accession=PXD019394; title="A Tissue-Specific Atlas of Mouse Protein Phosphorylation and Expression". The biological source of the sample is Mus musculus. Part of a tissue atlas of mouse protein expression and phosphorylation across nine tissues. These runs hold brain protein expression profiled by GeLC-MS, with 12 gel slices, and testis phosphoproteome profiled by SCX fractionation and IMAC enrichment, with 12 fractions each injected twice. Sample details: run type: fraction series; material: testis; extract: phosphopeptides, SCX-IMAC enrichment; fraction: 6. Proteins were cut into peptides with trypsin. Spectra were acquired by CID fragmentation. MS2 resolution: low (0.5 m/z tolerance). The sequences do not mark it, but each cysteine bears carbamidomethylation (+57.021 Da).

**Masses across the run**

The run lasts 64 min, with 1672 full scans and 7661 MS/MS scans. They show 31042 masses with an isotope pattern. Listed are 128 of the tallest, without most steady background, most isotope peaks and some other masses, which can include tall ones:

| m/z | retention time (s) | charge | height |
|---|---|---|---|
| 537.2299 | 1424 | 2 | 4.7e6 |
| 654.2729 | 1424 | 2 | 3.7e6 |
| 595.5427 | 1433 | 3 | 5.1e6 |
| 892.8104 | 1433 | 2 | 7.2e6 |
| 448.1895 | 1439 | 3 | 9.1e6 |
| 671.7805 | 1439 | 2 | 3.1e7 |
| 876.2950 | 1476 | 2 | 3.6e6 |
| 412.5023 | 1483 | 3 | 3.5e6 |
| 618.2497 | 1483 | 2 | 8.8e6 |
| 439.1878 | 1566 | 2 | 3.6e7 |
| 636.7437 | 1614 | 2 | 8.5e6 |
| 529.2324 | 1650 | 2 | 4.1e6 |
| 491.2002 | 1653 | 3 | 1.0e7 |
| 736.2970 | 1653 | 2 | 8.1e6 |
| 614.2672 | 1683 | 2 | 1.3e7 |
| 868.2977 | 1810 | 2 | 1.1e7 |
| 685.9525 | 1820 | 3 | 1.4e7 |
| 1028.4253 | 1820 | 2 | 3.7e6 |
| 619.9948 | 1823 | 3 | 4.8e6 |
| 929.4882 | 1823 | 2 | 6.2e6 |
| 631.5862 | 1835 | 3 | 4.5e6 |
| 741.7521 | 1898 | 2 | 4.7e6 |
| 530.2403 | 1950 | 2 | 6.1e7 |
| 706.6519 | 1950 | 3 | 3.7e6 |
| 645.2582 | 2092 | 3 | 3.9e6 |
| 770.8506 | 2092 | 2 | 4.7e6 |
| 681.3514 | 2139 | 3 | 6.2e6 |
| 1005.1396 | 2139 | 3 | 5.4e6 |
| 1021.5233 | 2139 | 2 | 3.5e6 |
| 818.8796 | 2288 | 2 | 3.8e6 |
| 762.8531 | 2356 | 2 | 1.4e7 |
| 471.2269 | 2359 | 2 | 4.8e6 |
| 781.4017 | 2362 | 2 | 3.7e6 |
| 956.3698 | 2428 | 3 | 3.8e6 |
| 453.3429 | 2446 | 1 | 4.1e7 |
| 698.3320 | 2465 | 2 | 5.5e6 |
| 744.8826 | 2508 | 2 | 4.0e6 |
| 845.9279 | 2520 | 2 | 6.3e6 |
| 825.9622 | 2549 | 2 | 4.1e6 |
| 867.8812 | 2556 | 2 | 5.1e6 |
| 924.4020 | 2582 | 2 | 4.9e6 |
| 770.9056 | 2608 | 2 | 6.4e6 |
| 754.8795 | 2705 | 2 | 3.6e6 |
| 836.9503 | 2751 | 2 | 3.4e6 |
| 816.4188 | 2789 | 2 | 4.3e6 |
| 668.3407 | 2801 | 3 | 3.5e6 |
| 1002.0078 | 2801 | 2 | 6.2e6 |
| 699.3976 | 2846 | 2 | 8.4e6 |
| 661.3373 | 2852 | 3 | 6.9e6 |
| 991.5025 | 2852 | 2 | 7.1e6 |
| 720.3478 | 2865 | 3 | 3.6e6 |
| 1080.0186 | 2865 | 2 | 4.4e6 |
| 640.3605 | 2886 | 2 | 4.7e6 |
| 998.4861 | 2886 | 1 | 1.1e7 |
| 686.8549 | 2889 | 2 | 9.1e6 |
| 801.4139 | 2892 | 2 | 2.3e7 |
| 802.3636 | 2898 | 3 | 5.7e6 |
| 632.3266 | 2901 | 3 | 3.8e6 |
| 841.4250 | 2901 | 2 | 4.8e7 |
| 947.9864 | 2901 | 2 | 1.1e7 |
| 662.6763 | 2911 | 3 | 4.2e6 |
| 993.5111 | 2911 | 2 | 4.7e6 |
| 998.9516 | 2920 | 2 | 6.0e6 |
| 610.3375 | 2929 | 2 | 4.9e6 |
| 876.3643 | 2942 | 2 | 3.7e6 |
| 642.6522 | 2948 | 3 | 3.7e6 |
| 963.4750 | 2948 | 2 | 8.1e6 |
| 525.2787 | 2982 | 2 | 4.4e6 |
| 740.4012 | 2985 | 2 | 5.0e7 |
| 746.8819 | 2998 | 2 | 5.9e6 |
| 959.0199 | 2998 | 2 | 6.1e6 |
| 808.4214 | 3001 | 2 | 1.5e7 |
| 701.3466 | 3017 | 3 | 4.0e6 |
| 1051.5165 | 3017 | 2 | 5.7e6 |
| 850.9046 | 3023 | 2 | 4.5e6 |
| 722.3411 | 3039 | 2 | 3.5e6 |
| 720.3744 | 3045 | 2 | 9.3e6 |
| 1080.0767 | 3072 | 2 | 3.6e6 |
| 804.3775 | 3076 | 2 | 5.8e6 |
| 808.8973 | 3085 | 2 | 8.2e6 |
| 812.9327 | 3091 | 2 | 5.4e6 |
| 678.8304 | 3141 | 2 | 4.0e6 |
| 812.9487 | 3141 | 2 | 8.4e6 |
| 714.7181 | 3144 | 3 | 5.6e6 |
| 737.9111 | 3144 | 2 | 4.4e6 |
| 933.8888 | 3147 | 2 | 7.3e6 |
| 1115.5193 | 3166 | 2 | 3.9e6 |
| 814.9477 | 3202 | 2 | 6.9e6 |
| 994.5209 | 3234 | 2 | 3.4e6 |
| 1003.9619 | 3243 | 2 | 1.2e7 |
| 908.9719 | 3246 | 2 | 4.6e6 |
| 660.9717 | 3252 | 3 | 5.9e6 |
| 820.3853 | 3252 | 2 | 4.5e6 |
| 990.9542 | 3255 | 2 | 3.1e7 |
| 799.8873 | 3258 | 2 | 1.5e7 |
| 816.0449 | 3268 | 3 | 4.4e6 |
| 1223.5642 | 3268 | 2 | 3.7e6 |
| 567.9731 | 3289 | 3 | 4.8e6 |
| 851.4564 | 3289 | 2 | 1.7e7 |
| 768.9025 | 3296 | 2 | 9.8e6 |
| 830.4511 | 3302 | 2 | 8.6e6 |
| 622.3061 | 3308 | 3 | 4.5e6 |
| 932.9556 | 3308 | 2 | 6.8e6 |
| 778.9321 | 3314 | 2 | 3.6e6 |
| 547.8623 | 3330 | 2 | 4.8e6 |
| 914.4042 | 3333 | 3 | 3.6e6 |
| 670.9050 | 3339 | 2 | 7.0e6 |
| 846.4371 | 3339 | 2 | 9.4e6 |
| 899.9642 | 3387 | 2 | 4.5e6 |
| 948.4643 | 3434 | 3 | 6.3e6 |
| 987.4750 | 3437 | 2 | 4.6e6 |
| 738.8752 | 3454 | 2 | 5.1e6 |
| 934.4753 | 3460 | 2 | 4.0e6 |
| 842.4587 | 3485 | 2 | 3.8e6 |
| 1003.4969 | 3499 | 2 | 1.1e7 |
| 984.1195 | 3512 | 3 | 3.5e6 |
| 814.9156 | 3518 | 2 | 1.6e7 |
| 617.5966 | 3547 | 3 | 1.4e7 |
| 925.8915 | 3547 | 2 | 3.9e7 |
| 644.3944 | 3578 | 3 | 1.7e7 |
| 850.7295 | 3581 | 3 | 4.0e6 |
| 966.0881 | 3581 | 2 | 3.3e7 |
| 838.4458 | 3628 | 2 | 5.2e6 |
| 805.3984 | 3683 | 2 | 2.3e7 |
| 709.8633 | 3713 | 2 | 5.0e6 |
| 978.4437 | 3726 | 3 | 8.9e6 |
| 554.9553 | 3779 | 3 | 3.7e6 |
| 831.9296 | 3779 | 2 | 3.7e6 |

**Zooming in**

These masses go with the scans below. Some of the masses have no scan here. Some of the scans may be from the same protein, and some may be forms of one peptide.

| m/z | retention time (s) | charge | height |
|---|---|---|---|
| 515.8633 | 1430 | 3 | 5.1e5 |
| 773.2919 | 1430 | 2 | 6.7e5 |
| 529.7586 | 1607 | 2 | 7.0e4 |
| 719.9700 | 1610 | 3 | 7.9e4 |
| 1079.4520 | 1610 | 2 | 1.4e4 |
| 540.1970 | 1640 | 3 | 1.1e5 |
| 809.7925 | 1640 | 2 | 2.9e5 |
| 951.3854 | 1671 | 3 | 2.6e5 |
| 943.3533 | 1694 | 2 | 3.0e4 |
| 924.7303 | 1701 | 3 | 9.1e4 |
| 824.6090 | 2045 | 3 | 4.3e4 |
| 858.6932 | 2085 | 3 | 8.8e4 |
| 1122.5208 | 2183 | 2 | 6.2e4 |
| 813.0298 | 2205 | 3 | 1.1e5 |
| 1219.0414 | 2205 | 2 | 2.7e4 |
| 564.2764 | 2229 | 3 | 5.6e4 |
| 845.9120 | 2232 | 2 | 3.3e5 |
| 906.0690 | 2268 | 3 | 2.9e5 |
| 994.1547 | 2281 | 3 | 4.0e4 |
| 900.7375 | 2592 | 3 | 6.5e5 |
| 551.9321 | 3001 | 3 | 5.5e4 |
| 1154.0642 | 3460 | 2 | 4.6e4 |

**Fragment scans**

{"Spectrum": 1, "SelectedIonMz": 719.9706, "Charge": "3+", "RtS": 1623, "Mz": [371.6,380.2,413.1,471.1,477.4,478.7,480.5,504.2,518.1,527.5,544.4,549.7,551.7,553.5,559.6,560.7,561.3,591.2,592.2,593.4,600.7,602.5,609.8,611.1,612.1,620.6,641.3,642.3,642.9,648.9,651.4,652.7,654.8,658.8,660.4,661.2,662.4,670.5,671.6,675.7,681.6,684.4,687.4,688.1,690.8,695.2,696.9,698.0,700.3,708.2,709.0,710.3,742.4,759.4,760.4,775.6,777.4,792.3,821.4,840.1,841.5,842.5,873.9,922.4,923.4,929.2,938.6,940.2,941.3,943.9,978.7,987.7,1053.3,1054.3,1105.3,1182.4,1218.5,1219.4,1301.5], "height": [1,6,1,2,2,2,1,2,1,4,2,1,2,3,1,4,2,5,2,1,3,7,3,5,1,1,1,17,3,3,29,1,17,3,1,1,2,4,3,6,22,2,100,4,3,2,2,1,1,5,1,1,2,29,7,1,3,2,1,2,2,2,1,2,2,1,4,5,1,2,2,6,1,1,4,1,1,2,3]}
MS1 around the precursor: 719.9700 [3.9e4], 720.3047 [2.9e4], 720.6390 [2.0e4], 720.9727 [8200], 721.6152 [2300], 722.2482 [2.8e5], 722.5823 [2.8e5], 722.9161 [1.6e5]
Leading candidate: S[Phospho]PPREGSQGELT[Phospho]PANSQSR
Confidence: probable, 85%
Lower-ranked matches: SPPREGS[Phospho]QGELT[Phospho]PANSQSR, outside chance, 10%
Assigned peaks, taking the likeliest candidate:
| m/z | ion |
|---|---|
| 591.2 | y5 |
| 759.4 | y7 |
| 380.2 | y7++ |
| 527.5 | y9++ |
| 1105.3 | b10 |
| 609.8 | b11++ |
| 922.4 | y8-H2O |
| 504.2 | b10-H3PO4++ |
| 560.7 | b11-H3PO4++ |
| 1301.5 | b12-H3PO4 |
| 651.4 | b12-H3PO4++ |
| 792.3 | b15-H3PO4++ |
| 687.4 | parent-H3PO4+++ |
| 592.2 | y5 isotope |
| 760.4 | y7 isotope |

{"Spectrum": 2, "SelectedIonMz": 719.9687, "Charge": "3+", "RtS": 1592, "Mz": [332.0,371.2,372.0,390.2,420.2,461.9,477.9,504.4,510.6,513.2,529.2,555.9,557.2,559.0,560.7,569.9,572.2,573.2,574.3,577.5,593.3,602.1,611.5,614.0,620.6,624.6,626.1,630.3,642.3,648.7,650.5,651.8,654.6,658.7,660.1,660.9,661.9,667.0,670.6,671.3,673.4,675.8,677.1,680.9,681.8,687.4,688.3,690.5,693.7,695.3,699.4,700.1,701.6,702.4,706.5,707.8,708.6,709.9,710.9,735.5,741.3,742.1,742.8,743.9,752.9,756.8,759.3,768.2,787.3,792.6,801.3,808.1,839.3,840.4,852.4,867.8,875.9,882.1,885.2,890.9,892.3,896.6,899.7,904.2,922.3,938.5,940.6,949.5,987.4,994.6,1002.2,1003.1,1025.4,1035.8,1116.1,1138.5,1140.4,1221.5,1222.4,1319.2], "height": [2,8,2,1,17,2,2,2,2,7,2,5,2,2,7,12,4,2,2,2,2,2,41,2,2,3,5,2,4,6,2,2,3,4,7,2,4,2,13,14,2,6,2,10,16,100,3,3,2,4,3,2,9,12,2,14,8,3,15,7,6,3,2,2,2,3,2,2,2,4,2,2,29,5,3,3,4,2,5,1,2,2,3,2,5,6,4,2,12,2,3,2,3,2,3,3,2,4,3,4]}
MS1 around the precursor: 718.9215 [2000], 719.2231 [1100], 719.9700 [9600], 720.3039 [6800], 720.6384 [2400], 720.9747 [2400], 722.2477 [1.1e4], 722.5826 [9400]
Leading candidate: SPPREGSQGELT[Phospho]PANS[Phospho]QSR
Confidence: favoured, 75%
Lower-ranked matches: SPPREGSQGELT[Phospho]PANSQS[Phospho]R, outside chance, 20%
Assigned peaks, taking the likeliest candidate:
| m/z | ion |
|---|---|
| 557.2 | y4 |
| 671.3 | y5 |
| 987.4 | y17++ |
| 1025.4 | b10 |
| 513.2 | b10++ |
| 1138.5 | b11 |
| 569.9 | b11++ |
| 801.3 | b15++ |
| 741.3 | y7-H3PO4 |
| 922.3 | y8-H3PO4 |
| 695.3 | b14-H3PO4++ |
| 611.5 | b12-H3PO4++ or y11-H3PO4++ |
| 839.3 | y7 or b8 |
| 687.4 | parent-H3PO4+++ |

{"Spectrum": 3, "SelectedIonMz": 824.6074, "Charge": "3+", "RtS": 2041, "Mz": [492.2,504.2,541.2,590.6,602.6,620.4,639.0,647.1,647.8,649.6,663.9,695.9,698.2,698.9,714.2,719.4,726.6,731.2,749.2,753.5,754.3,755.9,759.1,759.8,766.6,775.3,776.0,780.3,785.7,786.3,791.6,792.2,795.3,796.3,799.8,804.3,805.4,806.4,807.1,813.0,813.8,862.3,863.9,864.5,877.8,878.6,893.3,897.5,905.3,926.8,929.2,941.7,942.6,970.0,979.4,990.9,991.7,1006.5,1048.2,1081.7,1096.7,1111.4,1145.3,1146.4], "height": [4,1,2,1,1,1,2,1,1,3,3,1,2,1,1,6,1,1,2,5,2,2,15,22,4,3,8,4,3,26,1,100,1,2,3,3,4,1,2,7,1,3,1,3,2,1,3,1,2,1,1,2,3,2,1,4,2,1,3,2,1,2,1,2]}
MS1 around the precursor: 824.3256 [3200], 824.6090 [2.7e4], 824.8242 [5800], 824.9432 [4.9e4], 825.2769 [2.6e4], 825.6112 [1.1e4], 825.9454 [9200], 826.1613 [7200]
Leading candidate: [Acetyl]-MHGHGGYDS[Phospho]DFS[Phospho]DDEQGGGSSK
Confidence: probable, 85%
Lower-ranked matches: [Acetyl]-MHGHGGY[Phospho]DSDFS[Phospho]DDEQGGGSSK, outside chance, 10%
Assigned peaks, taking the likeliest candidate:
| m/z | ion |
|---|---|
| 492.2 | y6 |
| 864.5 | y9 |
| 663.9 | b11++ |
| 862.3 | b14++ |
| 990.9 | b16++ |
| 541.2 | b10-H3PO4++ |
| 755.9 | b13-H3PO4++ |
| 877.8 | b15-H3PO4++ |
| 941.7 | b16-H3PO4++ |
| 792.2 | parent-H3PO4+++ |

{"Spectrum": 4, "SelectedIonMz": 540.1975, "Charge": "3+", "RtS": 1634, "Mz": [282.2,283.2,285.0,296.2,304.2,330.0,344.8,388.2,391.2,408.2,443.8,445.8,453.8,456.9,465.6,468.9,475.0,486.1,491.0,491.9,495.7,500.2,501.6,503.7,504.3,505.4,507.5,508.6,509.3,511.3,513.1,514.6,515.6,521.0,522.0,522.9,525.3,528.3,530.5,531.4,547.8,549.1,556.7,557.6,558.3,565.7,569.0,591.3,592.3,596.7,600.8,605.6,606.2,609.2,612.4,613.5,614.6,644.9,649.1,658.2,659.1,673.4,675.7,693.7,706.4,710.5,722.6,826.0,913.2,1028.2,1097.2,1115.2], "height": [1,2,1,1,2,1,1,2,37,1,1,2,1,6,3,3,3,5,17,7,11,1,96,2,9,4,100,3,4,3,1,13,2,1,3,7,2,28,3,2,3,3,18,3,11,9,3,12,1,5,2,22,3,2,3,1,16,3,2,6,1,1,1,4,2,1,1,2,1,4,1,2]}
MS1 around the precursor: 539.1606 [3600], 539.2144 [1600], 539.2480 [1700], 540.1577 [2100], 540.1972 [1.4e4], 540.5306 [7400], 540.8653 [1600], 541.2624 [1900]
Leading candidate: RYSGS[Phospho]DS[Phospho]DSISER
Confidence: uncertain, 45%
Lower-ranked matches: RYS[Phospho]GS[Phospho]DSDSISER, outside chance, 25%; RYS[Phospho]GSDS[Phospho]DSISER, outside chance, 10%; RY[Phospho]SGSDS[Phospho]DSISER, outside chance, 5%
Assigned peaks, taking the likeliest candidate:
| m/z | ion |
|---|---|
| 304.2 | y2 |
| 391.2 | y3 |
| 504.3 | y4 |
| 591.3 | y5 |
| 706.4 | y6 |
| 1028.2 | b8 |
| 514.6 | b8++ |
| 558.3 | b9++ |
| 614.6 | b10++ |
| 658.2 | b11++ |
| 465.6 | b8-H3PO4++ |
| 509.3 | b9-H3PO4++ |
| 565.7 | b10-H3PO4++ |
| 605.6 | b10-H2O++ |
| 507.5 | parent-H3PO4+++ |
| 505.4 | y4 isotope |
| 592.3 | y5 isotope |

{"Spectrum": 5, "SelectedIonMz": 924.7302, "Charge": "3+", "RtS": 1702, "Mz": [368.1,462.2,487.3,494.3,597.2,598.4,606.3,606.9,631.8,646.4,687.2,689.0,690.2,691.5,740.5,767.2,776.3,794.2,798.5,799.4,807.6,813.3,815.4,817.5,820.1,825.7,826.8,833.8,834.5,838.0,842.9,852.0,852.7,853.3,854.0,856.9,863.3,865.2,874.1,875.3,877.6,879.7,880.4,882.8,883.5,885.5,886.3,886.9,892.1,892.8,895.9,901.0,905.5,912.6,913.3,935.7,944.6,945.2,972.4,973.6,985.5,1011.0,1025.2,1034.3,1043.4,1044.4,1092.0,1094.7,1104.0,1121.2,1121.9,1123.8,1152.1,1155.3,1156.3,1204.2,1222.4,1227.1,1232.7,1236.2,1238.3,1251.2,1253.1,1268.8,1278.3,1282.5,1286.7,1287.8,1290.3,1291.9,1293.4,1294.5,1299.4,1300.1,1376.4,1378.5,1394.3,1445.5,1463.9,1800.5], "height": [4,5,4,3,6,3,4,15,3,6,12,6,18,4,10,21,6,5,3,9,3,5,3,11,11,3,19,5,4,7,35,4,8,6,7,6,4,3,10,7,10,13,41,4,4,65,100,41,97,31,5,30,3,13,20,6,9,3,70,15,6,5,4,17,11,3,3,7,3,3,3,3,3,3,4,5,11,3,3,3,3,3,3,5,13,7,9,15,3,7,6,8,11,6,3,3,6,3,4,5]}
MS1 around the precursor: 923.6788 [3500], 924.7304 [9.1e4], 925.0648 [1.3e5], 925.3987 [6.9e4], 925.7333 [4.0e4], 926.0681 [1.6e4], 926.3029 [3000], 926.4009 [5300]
Leading candidate: AKPAAQS[Phospho]EEETATS[Phospho]PAASPTPQSAER
Confidence: favoured, 75%
Lower-ranked matches: AKPAAQSEEET[Phospho]ATS[Phospho]PAASPTPQSAER, outside chance, 15%
Assigned peaks, taking the likeliest candidate:
| m/z | ion |
|---|---|
| 462.2 | y4 |
| 687.2 | y6 |
| 885.5 | y8 |
| 972.4 | y9 |
| 1043.4 | y10 |
| 606.3 | y12++ |
| 1378.5 | y13 |
| 690.2 | y13++ |
| 740.5 | y14++ |
| 826.8 | y16++ |
| 1286.7 | y24++ |
| 368.1 | b4 |
| 863.3 | b8 |
| 1222.4 | b11 |
| 1293.4 | b12 |
| 865.2 | b16++ |
| 944.6 | b18++ |
| 1092.0 | b21++ |
| 1299.4 | b25++ |
| 852.0 | b17-H3PO4++ |
| 1034.3 | b20-H2O++ |
| 767.2 | y15-NH3++ or y15-H2O++ |
| 901.0 | b17++ or y25+++ |
| 892.1 | parent-H3PO4+++ |
| 973.6 | y9 isotope |
| 1044.4 | y10 isotope |

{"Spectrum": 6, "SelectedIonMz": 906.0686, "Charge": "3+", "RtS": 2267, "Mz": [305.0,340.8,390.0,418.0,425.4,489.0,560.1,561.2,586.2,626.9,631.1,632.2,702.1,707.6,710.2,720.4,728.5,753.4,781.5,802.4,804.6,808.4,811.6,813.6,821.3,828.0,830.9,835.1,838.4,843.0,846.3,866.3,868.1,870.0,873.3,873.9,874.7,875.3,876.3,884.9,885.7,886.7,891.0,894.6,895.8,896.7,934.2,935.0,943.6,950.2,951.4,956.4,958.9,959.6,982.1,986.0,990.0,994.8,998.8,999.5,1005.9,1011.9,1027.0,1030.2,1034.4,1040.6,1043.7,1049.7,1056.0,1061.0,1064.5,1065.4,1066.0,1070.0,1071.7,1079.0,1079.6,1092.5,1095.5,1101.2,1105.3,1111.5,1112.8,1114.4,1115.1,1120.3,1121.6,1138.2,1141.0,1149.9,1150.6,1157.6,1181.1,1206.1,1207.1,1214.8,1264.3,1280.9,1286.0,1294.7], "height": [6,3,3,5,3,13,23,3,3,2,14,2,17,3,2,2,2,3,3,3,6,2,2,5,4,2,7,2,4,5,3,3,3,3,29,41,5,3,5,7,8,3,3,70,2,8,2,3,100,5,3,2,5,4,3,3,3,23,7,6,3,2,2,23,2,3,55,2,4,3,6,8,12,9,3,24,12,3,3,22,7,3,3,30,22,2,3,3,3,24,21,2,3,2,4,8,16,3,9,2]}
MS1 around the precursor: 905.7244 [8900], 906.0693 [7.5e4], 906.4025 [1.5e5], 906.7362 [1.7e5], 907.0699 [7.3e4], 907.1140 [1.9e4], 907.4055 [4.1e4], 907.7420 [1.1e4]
Leading candidate: [Acetyl]-M[Oxidation]DLAAAAEPGAGS[Phospho]QHPEVRDEVAEK
Confidence: secure, 99%
Assigned peaks:
| m/z | ion |
|---|---|
| 846.3 | y7 |
| 802.4 | y13++ |
| 866.3 | y15++ |
| 943.6 | y17++ |
| 1043.7 | y19++ |
| 1079.0 | y20++ |
| 1114.4 | y21++ |
| 1149.9 | y22++ |
| 1264.3 | y24++ |
| 305.0 | b2 |
| 418.0 | b3 |
| 489.0 | b4 |
| 560.1 | b5 |
| 631.1 | b6 |
| 702.1 | b7 |
| 1286.0 | b24++ |
| 994.8 | y19-H3PO4++ |
| 1030.2 | y20-H3PO4++ |
| 1070.0 | y20-H2O++ |
| 1065.4 | y21-H3PO4++ |
| 1101.2 | y22-H3PO4++ |
| 1214.8 | y24-H3PO4++ |
| 894.6 | y16++ or y17-H3PO4++ |
| 873.3 | parent-H3PO4+++ |
| 561.2 | b5 isotope |
| 632.2 | b6 isotope |

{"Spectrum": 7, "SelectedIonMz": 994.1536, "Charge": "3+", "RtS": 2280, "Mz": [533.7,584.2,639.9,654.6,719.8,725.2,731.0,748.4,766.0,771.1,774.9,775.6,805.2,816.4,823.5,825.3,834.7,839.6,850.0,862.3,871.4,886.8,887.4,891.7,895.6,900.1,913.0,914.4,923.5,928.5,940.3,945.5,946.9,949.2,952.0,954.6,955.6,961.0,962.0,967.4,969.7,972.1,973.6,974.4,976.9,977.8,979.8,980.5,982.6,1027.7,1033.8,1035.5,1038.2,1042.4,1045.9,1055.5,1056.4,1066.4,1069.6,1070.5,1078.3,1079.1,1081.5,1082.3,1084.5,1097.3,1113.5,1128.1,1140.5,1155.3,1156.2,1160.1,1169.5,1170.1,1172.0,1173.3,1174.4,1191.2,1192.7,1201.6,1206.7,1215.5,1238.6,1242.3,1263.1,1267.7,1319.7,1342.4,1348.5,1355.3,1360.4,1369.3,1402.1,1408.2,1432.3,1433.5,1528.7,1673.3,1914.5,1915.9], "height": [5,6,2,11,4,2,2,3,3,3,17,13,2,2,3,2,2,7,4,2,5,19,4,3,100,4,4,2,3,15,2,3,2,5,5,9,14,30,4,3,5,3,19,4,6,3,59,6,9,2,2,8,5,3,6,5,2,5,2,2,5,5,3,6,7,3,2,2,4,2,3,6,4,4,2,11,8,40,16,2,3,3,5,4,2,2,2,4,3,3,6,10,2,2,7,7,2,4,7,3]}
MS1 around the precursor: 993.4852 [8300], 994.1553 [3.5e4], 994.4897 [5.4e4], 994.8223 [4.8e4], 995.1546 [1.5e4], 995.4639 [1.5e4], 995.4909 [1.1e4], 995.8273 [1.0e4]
Leading candidate: TNLTSQSSATSLPGSPGSPGSPGSPGSPGSVPK
Confidence: probable, 90%
Assigned peaks:
| m/z | ion |
|---|---|
| 584.2 | y6 |
| 825.3 | y9 |
| 654.6 | y15++ |
| 774.9 | y18++ |
| 895.6 | y21++ |
| 1045.9 | y24++ |
| 1191.2 | b12 |
| 1432.3 | b15 |
| 1914.5 | b21 |
| 1035.5 | b23++ |
| 1155.3 | b26++ |
| 1369.3 | b31++ |
| 1173.3 | b12-H2O |
| 886.8 | y21-NH3++ or y21-H2O++ |
| 1174.4 | b12-H2O isotope |

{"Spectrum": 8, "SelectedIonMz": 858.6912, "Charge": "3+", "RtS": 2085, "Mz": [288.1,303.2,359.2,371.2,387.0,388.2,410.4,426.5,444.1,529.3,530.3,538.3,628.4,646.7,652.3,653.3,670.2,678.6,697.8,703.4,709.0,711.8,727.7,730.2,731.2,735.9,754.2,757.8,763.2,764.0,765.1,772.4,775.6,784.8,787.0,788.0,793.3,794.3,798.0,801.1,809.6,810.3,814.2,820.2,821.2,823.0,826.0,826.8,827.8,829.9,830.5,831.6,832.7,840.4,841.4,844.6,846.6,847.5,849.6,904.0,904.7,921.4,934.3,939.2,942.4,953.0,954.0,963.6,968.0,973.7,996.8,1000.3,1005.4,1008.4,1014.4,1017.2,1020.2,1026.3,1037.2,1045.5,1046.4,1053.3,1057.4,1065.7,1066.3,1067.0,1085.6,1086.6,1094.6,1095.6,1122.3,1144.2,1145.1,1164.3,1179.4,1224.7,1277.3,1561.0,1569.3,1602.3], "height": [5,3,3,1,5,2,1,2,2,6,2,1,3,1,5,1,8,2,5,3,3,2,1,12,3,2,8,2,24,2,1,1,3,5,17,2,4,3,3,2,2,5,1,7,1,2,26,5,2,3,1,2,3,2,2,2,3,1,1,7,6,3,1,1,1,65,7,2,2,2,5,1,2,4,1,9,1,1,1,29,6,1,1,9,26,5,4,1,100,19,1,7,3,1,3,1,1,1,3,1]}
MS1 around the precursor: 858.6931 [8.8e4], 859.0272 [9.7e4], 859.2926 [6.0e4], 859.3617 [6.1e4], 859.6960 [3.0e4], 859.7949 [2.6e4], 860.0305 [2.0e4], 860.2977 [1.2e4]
Leading candidate: SEAVGPEPGS[Phospho]S[Phospho]GEETSDAVVPEKR
Confidence: outside chance, 35%
Lower-ranked matches: SEAVGPEPGSSGEET[Phospho]S[Phospho]DAVVPEKR, outside chance, 20%; SEAVGPEPGSS[Phospho]GEETS[Phospho]DAVVPEKR, outside chance, 15%; SEAVGPEPGSS[Phospho]GEET[Phospho]SDAVVPEKR, outside chance, 10%; anything else, outside chance, 20%
Assigned peaks, taking the likeliest candidate:
| m/z | ion |
|---|---|
| 303.2 | y2 |
| 529.3 | y4 |
| 628.4 | y5 |
| 709.0 | y13++ |
| 953.0 | y17++ |
| 1066.3 | y19++ |
| 1094.6 | y20++ |
| 730.2 | y20+++ |
| 1144.2 | y21++ |
| 763.2 | y21+++ |
| 1179.4 | y22++ |
| 787.0 | y22+++ |
| 288.1 | b3 |
| 387.0 | b4 |
| 444.1 | b5 |
| 670.2 | b7 |
| 904.0 | y17-H3PO4++ |
| 1045.5 | y20-H3PO4++ |
| 754.2 | y22-H3PO4+++ |
| 652.3 | b7-H2O |
| 1017.2 | y18++ or y19-H3PO4++ |
| 826.0 | parent-H3PO4+++ |
| 530.3 | y4 isotope |
| 653.3 | b7-H2O isotope |

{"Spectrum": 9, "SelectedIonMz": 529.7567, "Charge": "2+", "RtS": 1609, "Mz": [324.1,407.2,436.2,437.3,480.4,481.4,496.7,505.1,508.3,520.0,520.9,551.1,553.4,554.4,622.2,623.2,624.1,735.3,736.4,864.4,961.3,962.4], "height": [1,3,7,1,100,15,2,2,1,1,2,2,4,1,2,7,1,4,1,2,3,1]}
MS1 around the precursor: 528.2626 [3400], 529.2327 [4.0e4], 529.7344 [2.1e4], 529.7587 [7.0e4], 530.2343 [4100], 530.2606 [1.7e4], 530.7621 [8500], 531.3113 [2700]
Leading candidate: PPELADSSSR
Confidence: secure, 99%
Assigned peaks:
| m/z | ion |
|---|---|
| 436.2 | y4 |
| 622.2 | y6 |
| 735.3 | y7 |
| 961.3 | y9 |
| 324.1 | b3 |
| 508.3 | b5 |
| 623.2 | b6 |
| 520.9 | parent-H2O++ |
| 624.1 | b6 isotope |
| 736.4 | y7 isotope |
| 962.4 | y9 isotope |

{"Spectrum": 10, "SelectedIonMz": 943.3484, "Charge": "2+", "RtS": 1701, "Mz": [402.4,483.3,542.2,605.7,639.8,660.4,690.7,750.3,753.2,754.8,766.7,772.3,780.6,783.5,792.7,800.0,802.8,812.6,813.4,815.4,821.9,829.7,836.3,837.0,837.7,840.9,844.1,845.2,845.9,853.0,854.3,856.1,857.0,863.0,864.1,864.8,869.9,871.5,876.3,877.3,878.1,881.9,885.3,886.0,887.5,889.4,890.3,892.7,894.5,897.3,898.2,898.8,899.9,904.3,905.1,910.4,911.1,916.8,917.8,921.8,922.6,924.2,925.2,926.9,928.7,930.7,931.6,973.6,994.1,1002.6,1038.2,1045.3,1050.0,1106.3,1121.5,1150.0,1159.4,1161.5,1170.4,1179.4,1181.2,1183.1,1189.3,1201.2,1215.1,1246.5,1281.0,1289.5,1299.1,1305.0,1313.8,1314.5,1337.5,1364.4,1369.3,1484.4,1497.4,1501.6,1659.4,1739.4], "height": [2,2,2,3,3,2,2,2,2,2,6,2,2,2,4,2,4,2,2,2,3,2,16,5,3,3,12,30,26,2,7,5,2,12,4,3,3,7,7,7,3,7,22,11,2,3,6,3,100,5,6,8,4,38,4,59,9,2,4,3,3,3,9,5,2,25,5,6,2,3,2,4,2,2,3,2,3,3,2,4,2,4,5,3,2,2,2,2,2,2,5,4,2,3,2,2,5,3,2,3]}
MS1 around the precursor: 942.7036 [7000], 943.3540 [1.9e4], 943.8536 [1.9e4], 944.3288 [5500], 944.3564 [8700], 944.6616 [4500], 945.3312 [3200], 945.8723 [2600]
Leading candidate: SAKDS[Phospho]ASS[Phospho]EEETDLEK
Confidence: favoured, 75%
Lower-ranked matches: SAKDS[Phospho]AS[Phospho]SEEETDLEK, outside chance, 10%; SAKDSAS[Phospho]S[Phospho]EEETDLEK, outside chance, 10%
Assigned peaks, taking the likeliest candidate:
| m/z | ion |
|---|---|
| 863.0 | y7 |
| 1159.4 | y9 |
| 1484.4 | y12 |
| 402.4 | b4 |
| 1497.4 | b13 |
| 845.2 | y7-H2O |
| 1501.6 | y13-H3PO4 |
| 542.2 | b6-H3PO4 |
| 876.3 | b8-H2O |
| 877.3 | b8-NH3 |
| 925.2 | b9-H3PO4 |
| 1364.4 | b12-H2O |
| 894.5 | parent-H3PO4++ |
| 864.1 | y7 isotope |

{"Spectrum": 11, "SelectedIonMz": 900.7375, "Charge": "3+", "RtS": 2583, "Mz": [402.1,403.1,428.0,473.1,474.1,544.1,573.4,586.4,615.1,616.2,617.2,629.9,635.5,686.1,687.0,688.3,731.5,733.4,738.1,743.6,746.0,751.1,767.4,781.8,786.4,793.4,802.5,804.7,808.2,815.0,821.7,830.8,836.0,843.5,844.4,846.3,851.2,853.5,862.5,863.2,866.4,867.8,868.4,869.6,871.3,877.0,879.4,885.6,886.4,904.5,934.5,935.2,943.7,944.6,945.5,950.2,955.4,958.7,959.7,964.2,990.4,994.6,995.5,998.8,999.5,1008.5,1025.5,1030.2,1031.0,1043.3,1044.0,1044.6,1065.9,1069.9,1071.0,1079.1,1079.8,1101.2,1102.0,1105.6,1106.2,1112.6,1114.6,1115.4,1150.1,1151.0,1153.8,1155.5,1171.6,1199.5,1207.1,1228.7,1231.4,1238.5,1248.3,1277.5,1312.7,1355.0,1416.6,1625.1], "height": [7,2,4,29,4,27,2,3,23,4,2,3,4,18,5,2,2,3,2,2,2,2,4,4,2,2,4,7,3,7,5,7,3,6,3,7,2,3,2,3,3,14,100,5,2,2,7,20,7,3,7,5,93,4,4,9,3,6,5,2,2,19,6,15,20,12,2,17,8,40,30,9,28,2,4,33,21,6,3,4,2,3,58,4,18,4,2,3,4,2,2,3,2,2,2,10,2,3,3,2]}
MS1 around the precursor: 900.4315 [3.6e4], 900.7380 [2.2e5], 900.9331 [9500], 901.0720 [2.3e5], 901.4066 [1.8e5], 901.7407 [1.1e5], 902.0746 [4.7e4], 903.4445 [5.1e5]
Compared with scan 6, this peptide measures about 15.99 Da lighter. The peaks in common include scan 6's y7, y15++, y17++, y19++, y21++ and y22++. Moved by the same mass: scan 6's b3 to 402.1, b4 to 473.1, b5 to 544.1, b6 to 615.1, b7 to 686.1.
Leading candidate: [Acetyl]-MDLAAAAEPGAGS[Phospho]QHPEVRDEVAEK
Confidence: secure, 99%
Assigned peaks:
| m/z | ion |
|---|---|
| 846.3 | y7 |
| 830.8 | y14++ |
| 866.4 | y15++ |
| 943.7 | y17++ |
| 1043.3 | y19++ |
| 1114.6 | y21++ |
| 1150.1 | y22++ |
| 402.1 | b3 |
| 473.1 | b4 |
| 544.1 | b5 |
| 615.1 | b6 |
| 686.1 | b7 |
| 1277.5 | b24++ |
| 781.8 | y14-H3PO4++ |
| 998.8 | y18-H2O++ |
| 994.6 | y19-H3PO4++ |
| 1030.2 | y20-H3PO4++ |
| 1065.9 | y21-H3PO4++ |
| 1228.7 | b24-H3PO4++ |
| 1079.1 | y20++ or b21-H3PO4++ |
| 868.4 | parent-H3PO4+++ |
| 403.1 | b3 isotope |
| 474.1 | b4 isotope |
| 616.2 | b6 isotope |
| 687.0 | b7 isotope |

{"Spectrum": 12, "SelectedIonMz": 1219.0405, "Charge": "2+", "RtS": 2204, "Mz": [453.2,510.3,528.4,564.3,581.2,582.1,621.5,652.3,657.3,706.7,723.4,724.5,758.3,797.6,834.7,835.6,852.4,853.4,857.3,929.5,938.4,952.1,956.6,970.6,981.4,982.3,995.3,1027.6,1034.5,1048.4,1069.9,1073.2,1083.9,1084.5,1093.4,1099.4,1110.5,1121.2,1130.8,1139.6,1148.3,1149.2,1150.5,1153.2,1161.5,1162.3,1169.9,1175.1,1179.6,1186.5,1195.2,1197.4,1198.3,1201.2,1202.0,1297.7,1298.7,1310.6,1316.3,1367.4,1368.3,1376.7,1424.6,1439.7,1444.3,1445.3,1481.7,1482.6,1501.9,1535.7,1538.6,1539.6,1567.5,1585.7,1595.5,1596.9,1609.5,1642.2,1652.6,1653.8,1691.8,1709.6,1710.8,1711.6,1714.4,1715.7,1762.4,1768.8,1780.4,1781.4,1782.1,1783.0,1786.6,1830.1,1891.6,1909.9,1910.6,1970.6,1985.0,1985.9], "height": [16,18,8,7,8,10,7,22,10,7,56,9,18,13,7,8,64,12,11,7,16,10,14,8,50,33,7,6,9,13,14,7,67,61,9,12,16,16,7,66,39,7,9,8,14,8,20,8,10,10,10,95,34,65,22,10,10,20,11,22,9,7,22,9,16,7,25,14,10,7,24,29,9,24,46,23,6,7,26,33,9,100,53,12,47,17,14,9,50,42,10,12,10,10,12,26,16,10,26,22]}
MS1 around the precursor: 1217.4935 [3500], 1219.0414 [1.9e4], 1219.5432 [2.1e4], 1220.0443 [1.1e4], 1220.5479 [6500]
Leading candidate: [Acetyl]-VEKEEAGGGGGGGISEEEAAQYDR
Confidence: secure, 99%
Assigned peaks:
| m/z | ion |
|---|---|
| 453.2 | y3 |
| 581.2 | y4 |
| 652.3 | y5 |
| 723.4 | y6 |
| 852.4 | y7 |
| 981.4 | y8 |
| 1110.5 | y9 |
| 1197.4 | y10 |
| 1310.6 | y11 |
| 1367.4 | y12 |
| 1424.6 | y13 |
| 1481.7 | y14 |
| 1538.6 | y15 |
| 1595.5 | y16 |
| 1652.6 | y17 |
| 1709.6 | y18 |
| 1780.4 | y19 |
| 1909.9 | y20 |
| 1083.9 | y22++ |
| 1148.3 | y23++ |
| 528.4 | b4 |
| 657.3 | b5 |
| 1585.7 | b17 |
| 1714.4 | b18 |
| 1093.4 | y9-NH3 |
| 1139.6 | y23-H2O++ |
| 510.3 | b4-H2O |
| 938.4 | b10-H2O |
| 995.3 | b11-H2O |
| 1439.7 | b16-NH3 |
| 1567.5 | b17-H2O |
| 1768.8 | b19-NH3 |
| 724.5 | y6 isotope |
| 853.4 | y7 isotope |
| 982.3 | y8 isotope |
| 1198.3 | y10 isotope |
| 1368.3 | y12 isotope |
| 1482.6 | y14 isotope |
| 1781.4 | y19 isotope |

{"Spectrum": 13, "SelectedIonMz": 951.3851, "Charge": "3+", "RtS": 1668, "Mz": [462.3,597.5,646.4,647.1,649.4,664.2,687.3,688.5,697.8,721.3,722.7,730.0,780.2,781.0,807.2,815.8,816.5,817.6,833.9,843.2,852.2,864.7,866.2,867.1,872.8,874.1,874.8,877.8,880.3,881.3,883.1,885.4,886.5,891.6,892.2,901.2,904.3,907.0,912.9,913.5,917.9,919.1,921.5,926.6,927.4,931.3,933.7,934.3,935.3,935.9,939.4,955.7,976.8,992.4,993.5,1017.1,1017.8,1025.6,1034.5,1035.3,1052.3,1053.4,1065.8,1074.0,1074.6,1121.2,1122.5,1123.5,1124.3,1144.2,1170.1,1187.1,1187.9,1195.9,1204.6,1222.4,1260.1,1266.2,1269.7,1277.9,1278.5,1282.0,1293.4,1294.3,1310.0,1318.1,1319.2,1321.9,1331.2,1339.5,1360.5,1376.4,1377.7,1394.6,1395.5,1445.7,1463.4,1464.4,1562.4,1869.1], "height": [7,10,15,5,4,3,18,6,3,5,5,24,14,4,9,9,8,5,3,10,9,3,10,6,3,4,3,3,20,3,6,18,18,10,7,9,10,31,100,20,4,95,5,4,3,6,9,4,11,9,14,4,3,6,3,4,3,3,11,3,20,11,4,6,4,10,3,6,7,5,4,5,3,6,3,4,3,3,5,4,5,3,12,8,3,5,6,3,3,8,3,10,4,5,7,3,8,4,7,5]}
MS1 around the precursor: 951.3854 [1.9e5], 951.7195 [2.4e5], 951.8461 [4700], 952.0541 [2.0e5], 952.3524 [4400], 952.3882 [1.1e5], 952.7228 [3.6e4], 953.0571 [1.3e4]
Leading candidate: AKPAAQS[Phospho]EEETATS[Phospho]PAAS[Phospho]PTPQSAER
Confidence: probable, 95%
Assigned peaks:
| m/z | ion |
|---|---|
| 687.3 | y6 |
| 885.4 | y8 |
| 1052.3 | y9 |
| 646.4 | y12++ |
| 730.0 | y13++ |
| 780.2 | y14++ |
| 815.8 | y15++ |
| 866.2 | y16++ |
| 992.4 | b9 |
| 1121.2 | b10 |
| 1222.4 | b11 |
| 1293.4 | b12 |
| 1394.6 | b13 |
| 697.8 | b13++ |
| 901.2 | b17++ |
| 1195.9 | b22++ |
| 1339.5 | b25++ |
| 1360.5 | y13-H3PO4 |
| 1277.9 | y24-H3PO4++ |
| 1124.3 | b11-H3PO4 |
| 1376.4 | b13-H2O |
| 816.5 | b16-H3PO4++ |
| 852.2 | b17-H3PO4++ |
| 935.3 | b18-H3PO4++ |
| 1034.5 | b20-H3PO4++ |
| 597.5 | y12-H3PO4++ or y11++ |
| 807.2 | y15-NH3++ or y15-H2O++ |
| 919.1 | parent-H3PO4+++ |
| 993.5 | b9 isotope |
| 1053.4 | y9 isotope |
| 1294.3 | b12 isotope |

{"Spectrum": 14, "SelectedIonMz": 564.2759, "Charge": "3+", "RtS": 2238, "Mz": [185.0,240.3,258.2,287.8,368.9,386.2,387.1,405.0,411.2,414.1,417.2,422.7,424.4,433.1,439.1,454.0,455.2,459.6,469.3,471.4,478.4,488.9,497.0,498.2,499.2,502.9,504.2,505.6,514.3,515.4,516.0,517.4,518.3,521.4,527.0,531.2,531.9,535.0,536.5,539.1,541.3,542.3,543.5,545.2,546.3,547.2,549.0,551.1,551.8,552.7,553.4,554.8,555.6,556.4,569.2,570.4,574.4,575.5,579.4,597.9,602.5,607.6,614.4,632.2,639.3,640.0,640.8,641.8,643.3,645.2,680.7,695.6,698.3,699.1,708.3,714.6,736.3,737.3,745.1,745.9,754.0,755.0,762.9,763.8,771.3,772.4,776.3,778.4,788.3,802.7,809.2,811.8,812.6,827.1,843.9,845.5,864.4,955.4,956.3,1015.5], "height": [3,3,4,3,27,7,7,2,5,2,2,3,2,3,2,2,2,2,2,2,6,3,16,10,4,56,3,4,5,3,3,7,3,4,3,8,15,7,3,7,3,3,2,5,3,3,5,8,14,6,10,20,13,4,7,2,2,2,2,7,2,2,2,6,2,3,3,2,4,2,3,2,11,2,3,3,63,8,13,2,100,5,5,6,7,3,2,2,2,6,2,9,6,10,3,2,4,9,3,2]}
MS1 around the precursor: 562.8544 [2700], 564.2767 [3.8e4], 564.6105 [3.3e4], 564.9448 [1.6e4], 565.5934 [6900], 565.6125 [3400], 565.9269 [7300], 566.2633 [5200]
Leading candidate: ALPESAEEQPSLYEK
Confidence: secure, 99%
Assigned peaks:
| m/z | ion |
|---|---|
| 439.1 | y3 |
| 736.3 | y6 |
| 368.9 | y6++ |
| 864.4 | y7 |
| 497.0 | y8++ |
| 754.0 | y13++ |
| 185.0 | b2 |
| 411.2 | b4 |
| 569.2 | b6 |
| 698.3 | b7 |
| 955.4 | b9 |
| 737.3 | y6 isotope |
| 956.3 | b9 isotope |

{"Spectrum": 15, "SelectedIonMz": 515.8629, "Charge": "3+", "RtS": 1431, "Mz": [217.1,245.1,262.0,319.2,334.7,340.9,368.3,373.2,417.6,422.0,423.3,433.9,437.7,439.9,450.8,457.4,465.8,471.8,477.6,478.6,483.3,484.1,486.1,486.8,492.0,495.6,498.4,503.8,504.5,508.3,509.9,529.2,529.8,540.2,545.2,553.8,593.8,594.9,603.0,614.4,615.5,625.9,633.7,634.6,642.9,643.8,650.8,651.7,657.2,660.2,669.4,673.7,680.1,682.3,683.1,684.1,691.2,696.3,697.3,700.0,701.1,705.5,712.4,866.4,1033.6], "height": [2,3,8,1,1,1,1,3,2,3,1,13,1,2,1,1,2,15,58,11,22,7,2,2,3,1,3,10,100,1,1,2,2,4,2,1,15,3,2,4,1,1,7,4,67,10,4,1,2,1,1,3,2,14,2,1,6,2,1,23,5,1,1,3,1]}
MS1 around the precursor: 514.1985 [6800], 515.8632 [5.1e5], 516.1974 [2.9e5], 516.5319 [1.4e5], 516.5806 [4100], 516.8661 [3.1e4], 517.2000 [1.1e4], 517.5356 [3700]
Leading candidate: FNGGHS[Phospho]PTQS[Phospho]PEK
Confidence: secure, 98%
Assigned peaks:
| m/z | ion |
|---|---|
| 373.2 | y3 |
| 540.2 | y4 |
| 866.4 | y7 |
| 433.9 | y7++ |
| 614.4 | y10++ |
| 642.9 | y11++ |
| 700.0 | y12++ |
| 262.0 | b2 |
| 503.8 | b9++ |
| 593.8 | y11-H3PO4++ |
| 633.7 | y11-H2O++ |
| 650.8 | y12-H3PO4++ |
| 245.1 | b2-NH3 |
| 483.3 | parent-H3PO4+++ |

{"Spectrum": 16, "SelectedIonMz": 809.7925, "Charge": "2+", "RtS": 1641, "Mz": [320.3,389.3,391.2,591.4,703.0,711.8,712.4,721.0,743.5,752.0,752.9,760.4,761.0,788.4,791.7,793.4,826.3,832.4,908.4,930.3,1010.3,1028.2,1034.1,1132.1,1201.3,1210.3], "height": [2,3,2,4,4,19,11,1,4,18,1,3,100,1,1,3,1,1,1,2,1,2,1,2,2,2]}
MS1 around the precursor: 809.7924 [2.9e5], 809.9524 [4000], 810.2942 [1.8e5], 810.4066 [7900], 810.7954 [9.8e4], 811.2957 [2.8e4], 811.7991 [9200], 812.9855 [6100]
Leading candidate: RYS[Phospho]GS[Phospho]DSDSISER
Confidence: probable, 95%
Assigned peaks:
| m/z | ion |
|---|---|
| 391.2 | y3 |
| 591.4 | y5 |
| 793.4 | y7 |
| 1028.2 | b8 |
| 389.3 | b3-H3PO4 |
| 930.3 | b8-H3PO4 |
| 1210.3 | b10-H2O |
| 761.0 | parent-H3PO4++ |

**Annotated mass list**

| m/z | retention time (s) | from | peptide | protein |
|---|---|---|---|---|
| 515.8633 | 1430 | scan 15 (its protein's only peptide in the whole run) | FNGGHS[Phospho]PTQS[Phospho]PEK | Cd2ap (rests on one peptide) |
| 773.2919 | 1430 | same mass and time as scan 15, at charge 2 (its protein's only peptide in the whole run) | FNGGHS[Phospho]PTQS[Phospho]PEK | Cd2ap (rests on one peptide) |
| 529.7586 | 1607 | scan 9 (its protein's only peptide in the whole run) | PPELADSSSR | Scyl1 (rests on one peptide) |
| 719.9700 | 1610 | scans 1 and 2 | S[Phospho]PPREGSQGELT[Phospho]PANSQSR (site uncertain) | Gps1 |
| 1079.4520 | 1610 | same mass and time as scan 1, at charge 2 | S[Phospho]PPREGSQGELT[Phospho]PANSQSR (site uncertain) | Gps1 |
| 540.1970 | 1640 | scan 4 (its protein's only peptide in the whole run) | RYSGS[Phospho]DS[Phospho]DSISER (site uncertain) | Chd1 (rests on one peptide) |
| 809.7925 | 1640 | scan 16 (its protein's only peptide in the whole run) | RYS[Phospho]GS[Phospho]DSDSISER | Chd1 (rests on one peptide) |
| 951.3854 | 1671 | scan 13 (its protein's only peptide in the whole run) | AKPAAQS[Phospho]EEETATS[Phospho]PAAS[Phospho]PTPQSAER | Eif3b (rests on one peptide) |
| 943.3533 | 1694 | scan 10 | SAKDS[Phospho]ASS[Phospho]EEETDLEK (site uncertain) | Esf1 |
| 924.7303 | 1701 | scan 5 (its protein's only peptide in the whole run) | AKPAAQS[Phospho]EEETATS[Phospho]PAASPTPQSAER (site uncertain) | Eif3b (rests on one peptide) |
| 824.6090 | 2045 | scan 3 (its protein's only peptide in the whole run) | [Acetyl]-MHGHGGYDS[Phospho]DFS[Phospho]DDEQGGGSSK (site uncertain) | Fra10ac1 (rests on one peptide) |
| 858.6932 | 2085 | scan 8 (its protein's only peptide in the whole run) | SEAVGPEPGS[Phospho]S[Phospho]GEETSDAVVPEKR (only a guess) | Fam13c, if the peptide is right (rests on one peptide) |
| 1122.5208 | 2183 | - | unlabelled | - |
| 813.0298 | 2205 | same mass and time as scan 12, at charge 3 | [Acetyl]-VEKEEAGGGGGGGISEEEAAQYDR | Sae1 |
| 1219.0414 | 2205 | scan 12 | [Acetyl]-VEKEEAGGGGGGGISEEEAAQYDR | Sae1 |
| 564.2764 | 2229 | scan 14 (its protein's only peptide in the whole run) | ALPESAEEQPSLYEK | Tmem35a (rests on one peptide) |
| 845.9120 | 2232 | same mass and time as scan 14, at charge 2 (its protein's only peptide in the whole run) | ALPESAEEQPSLYEK | Tmem35a (rests on one peptide) |
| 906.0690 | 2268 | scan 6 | [Acetyl]-M[Oxidation]DLAAAAEPGAGS[Phospho]QHPEVRDEVAEK | Mcm6 |
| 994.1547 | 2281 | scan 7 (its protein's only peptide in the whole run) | TNLTSQSSATSLPGSPGSPGSPGSPGSPGSVPK | Ppp4r3a (rests on one peptide) |
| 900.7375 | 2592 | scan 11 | [Acetyl]-MDLAAAAEPGAGS[Phospho]QHPEVRDEVAEK | Mcm6 |
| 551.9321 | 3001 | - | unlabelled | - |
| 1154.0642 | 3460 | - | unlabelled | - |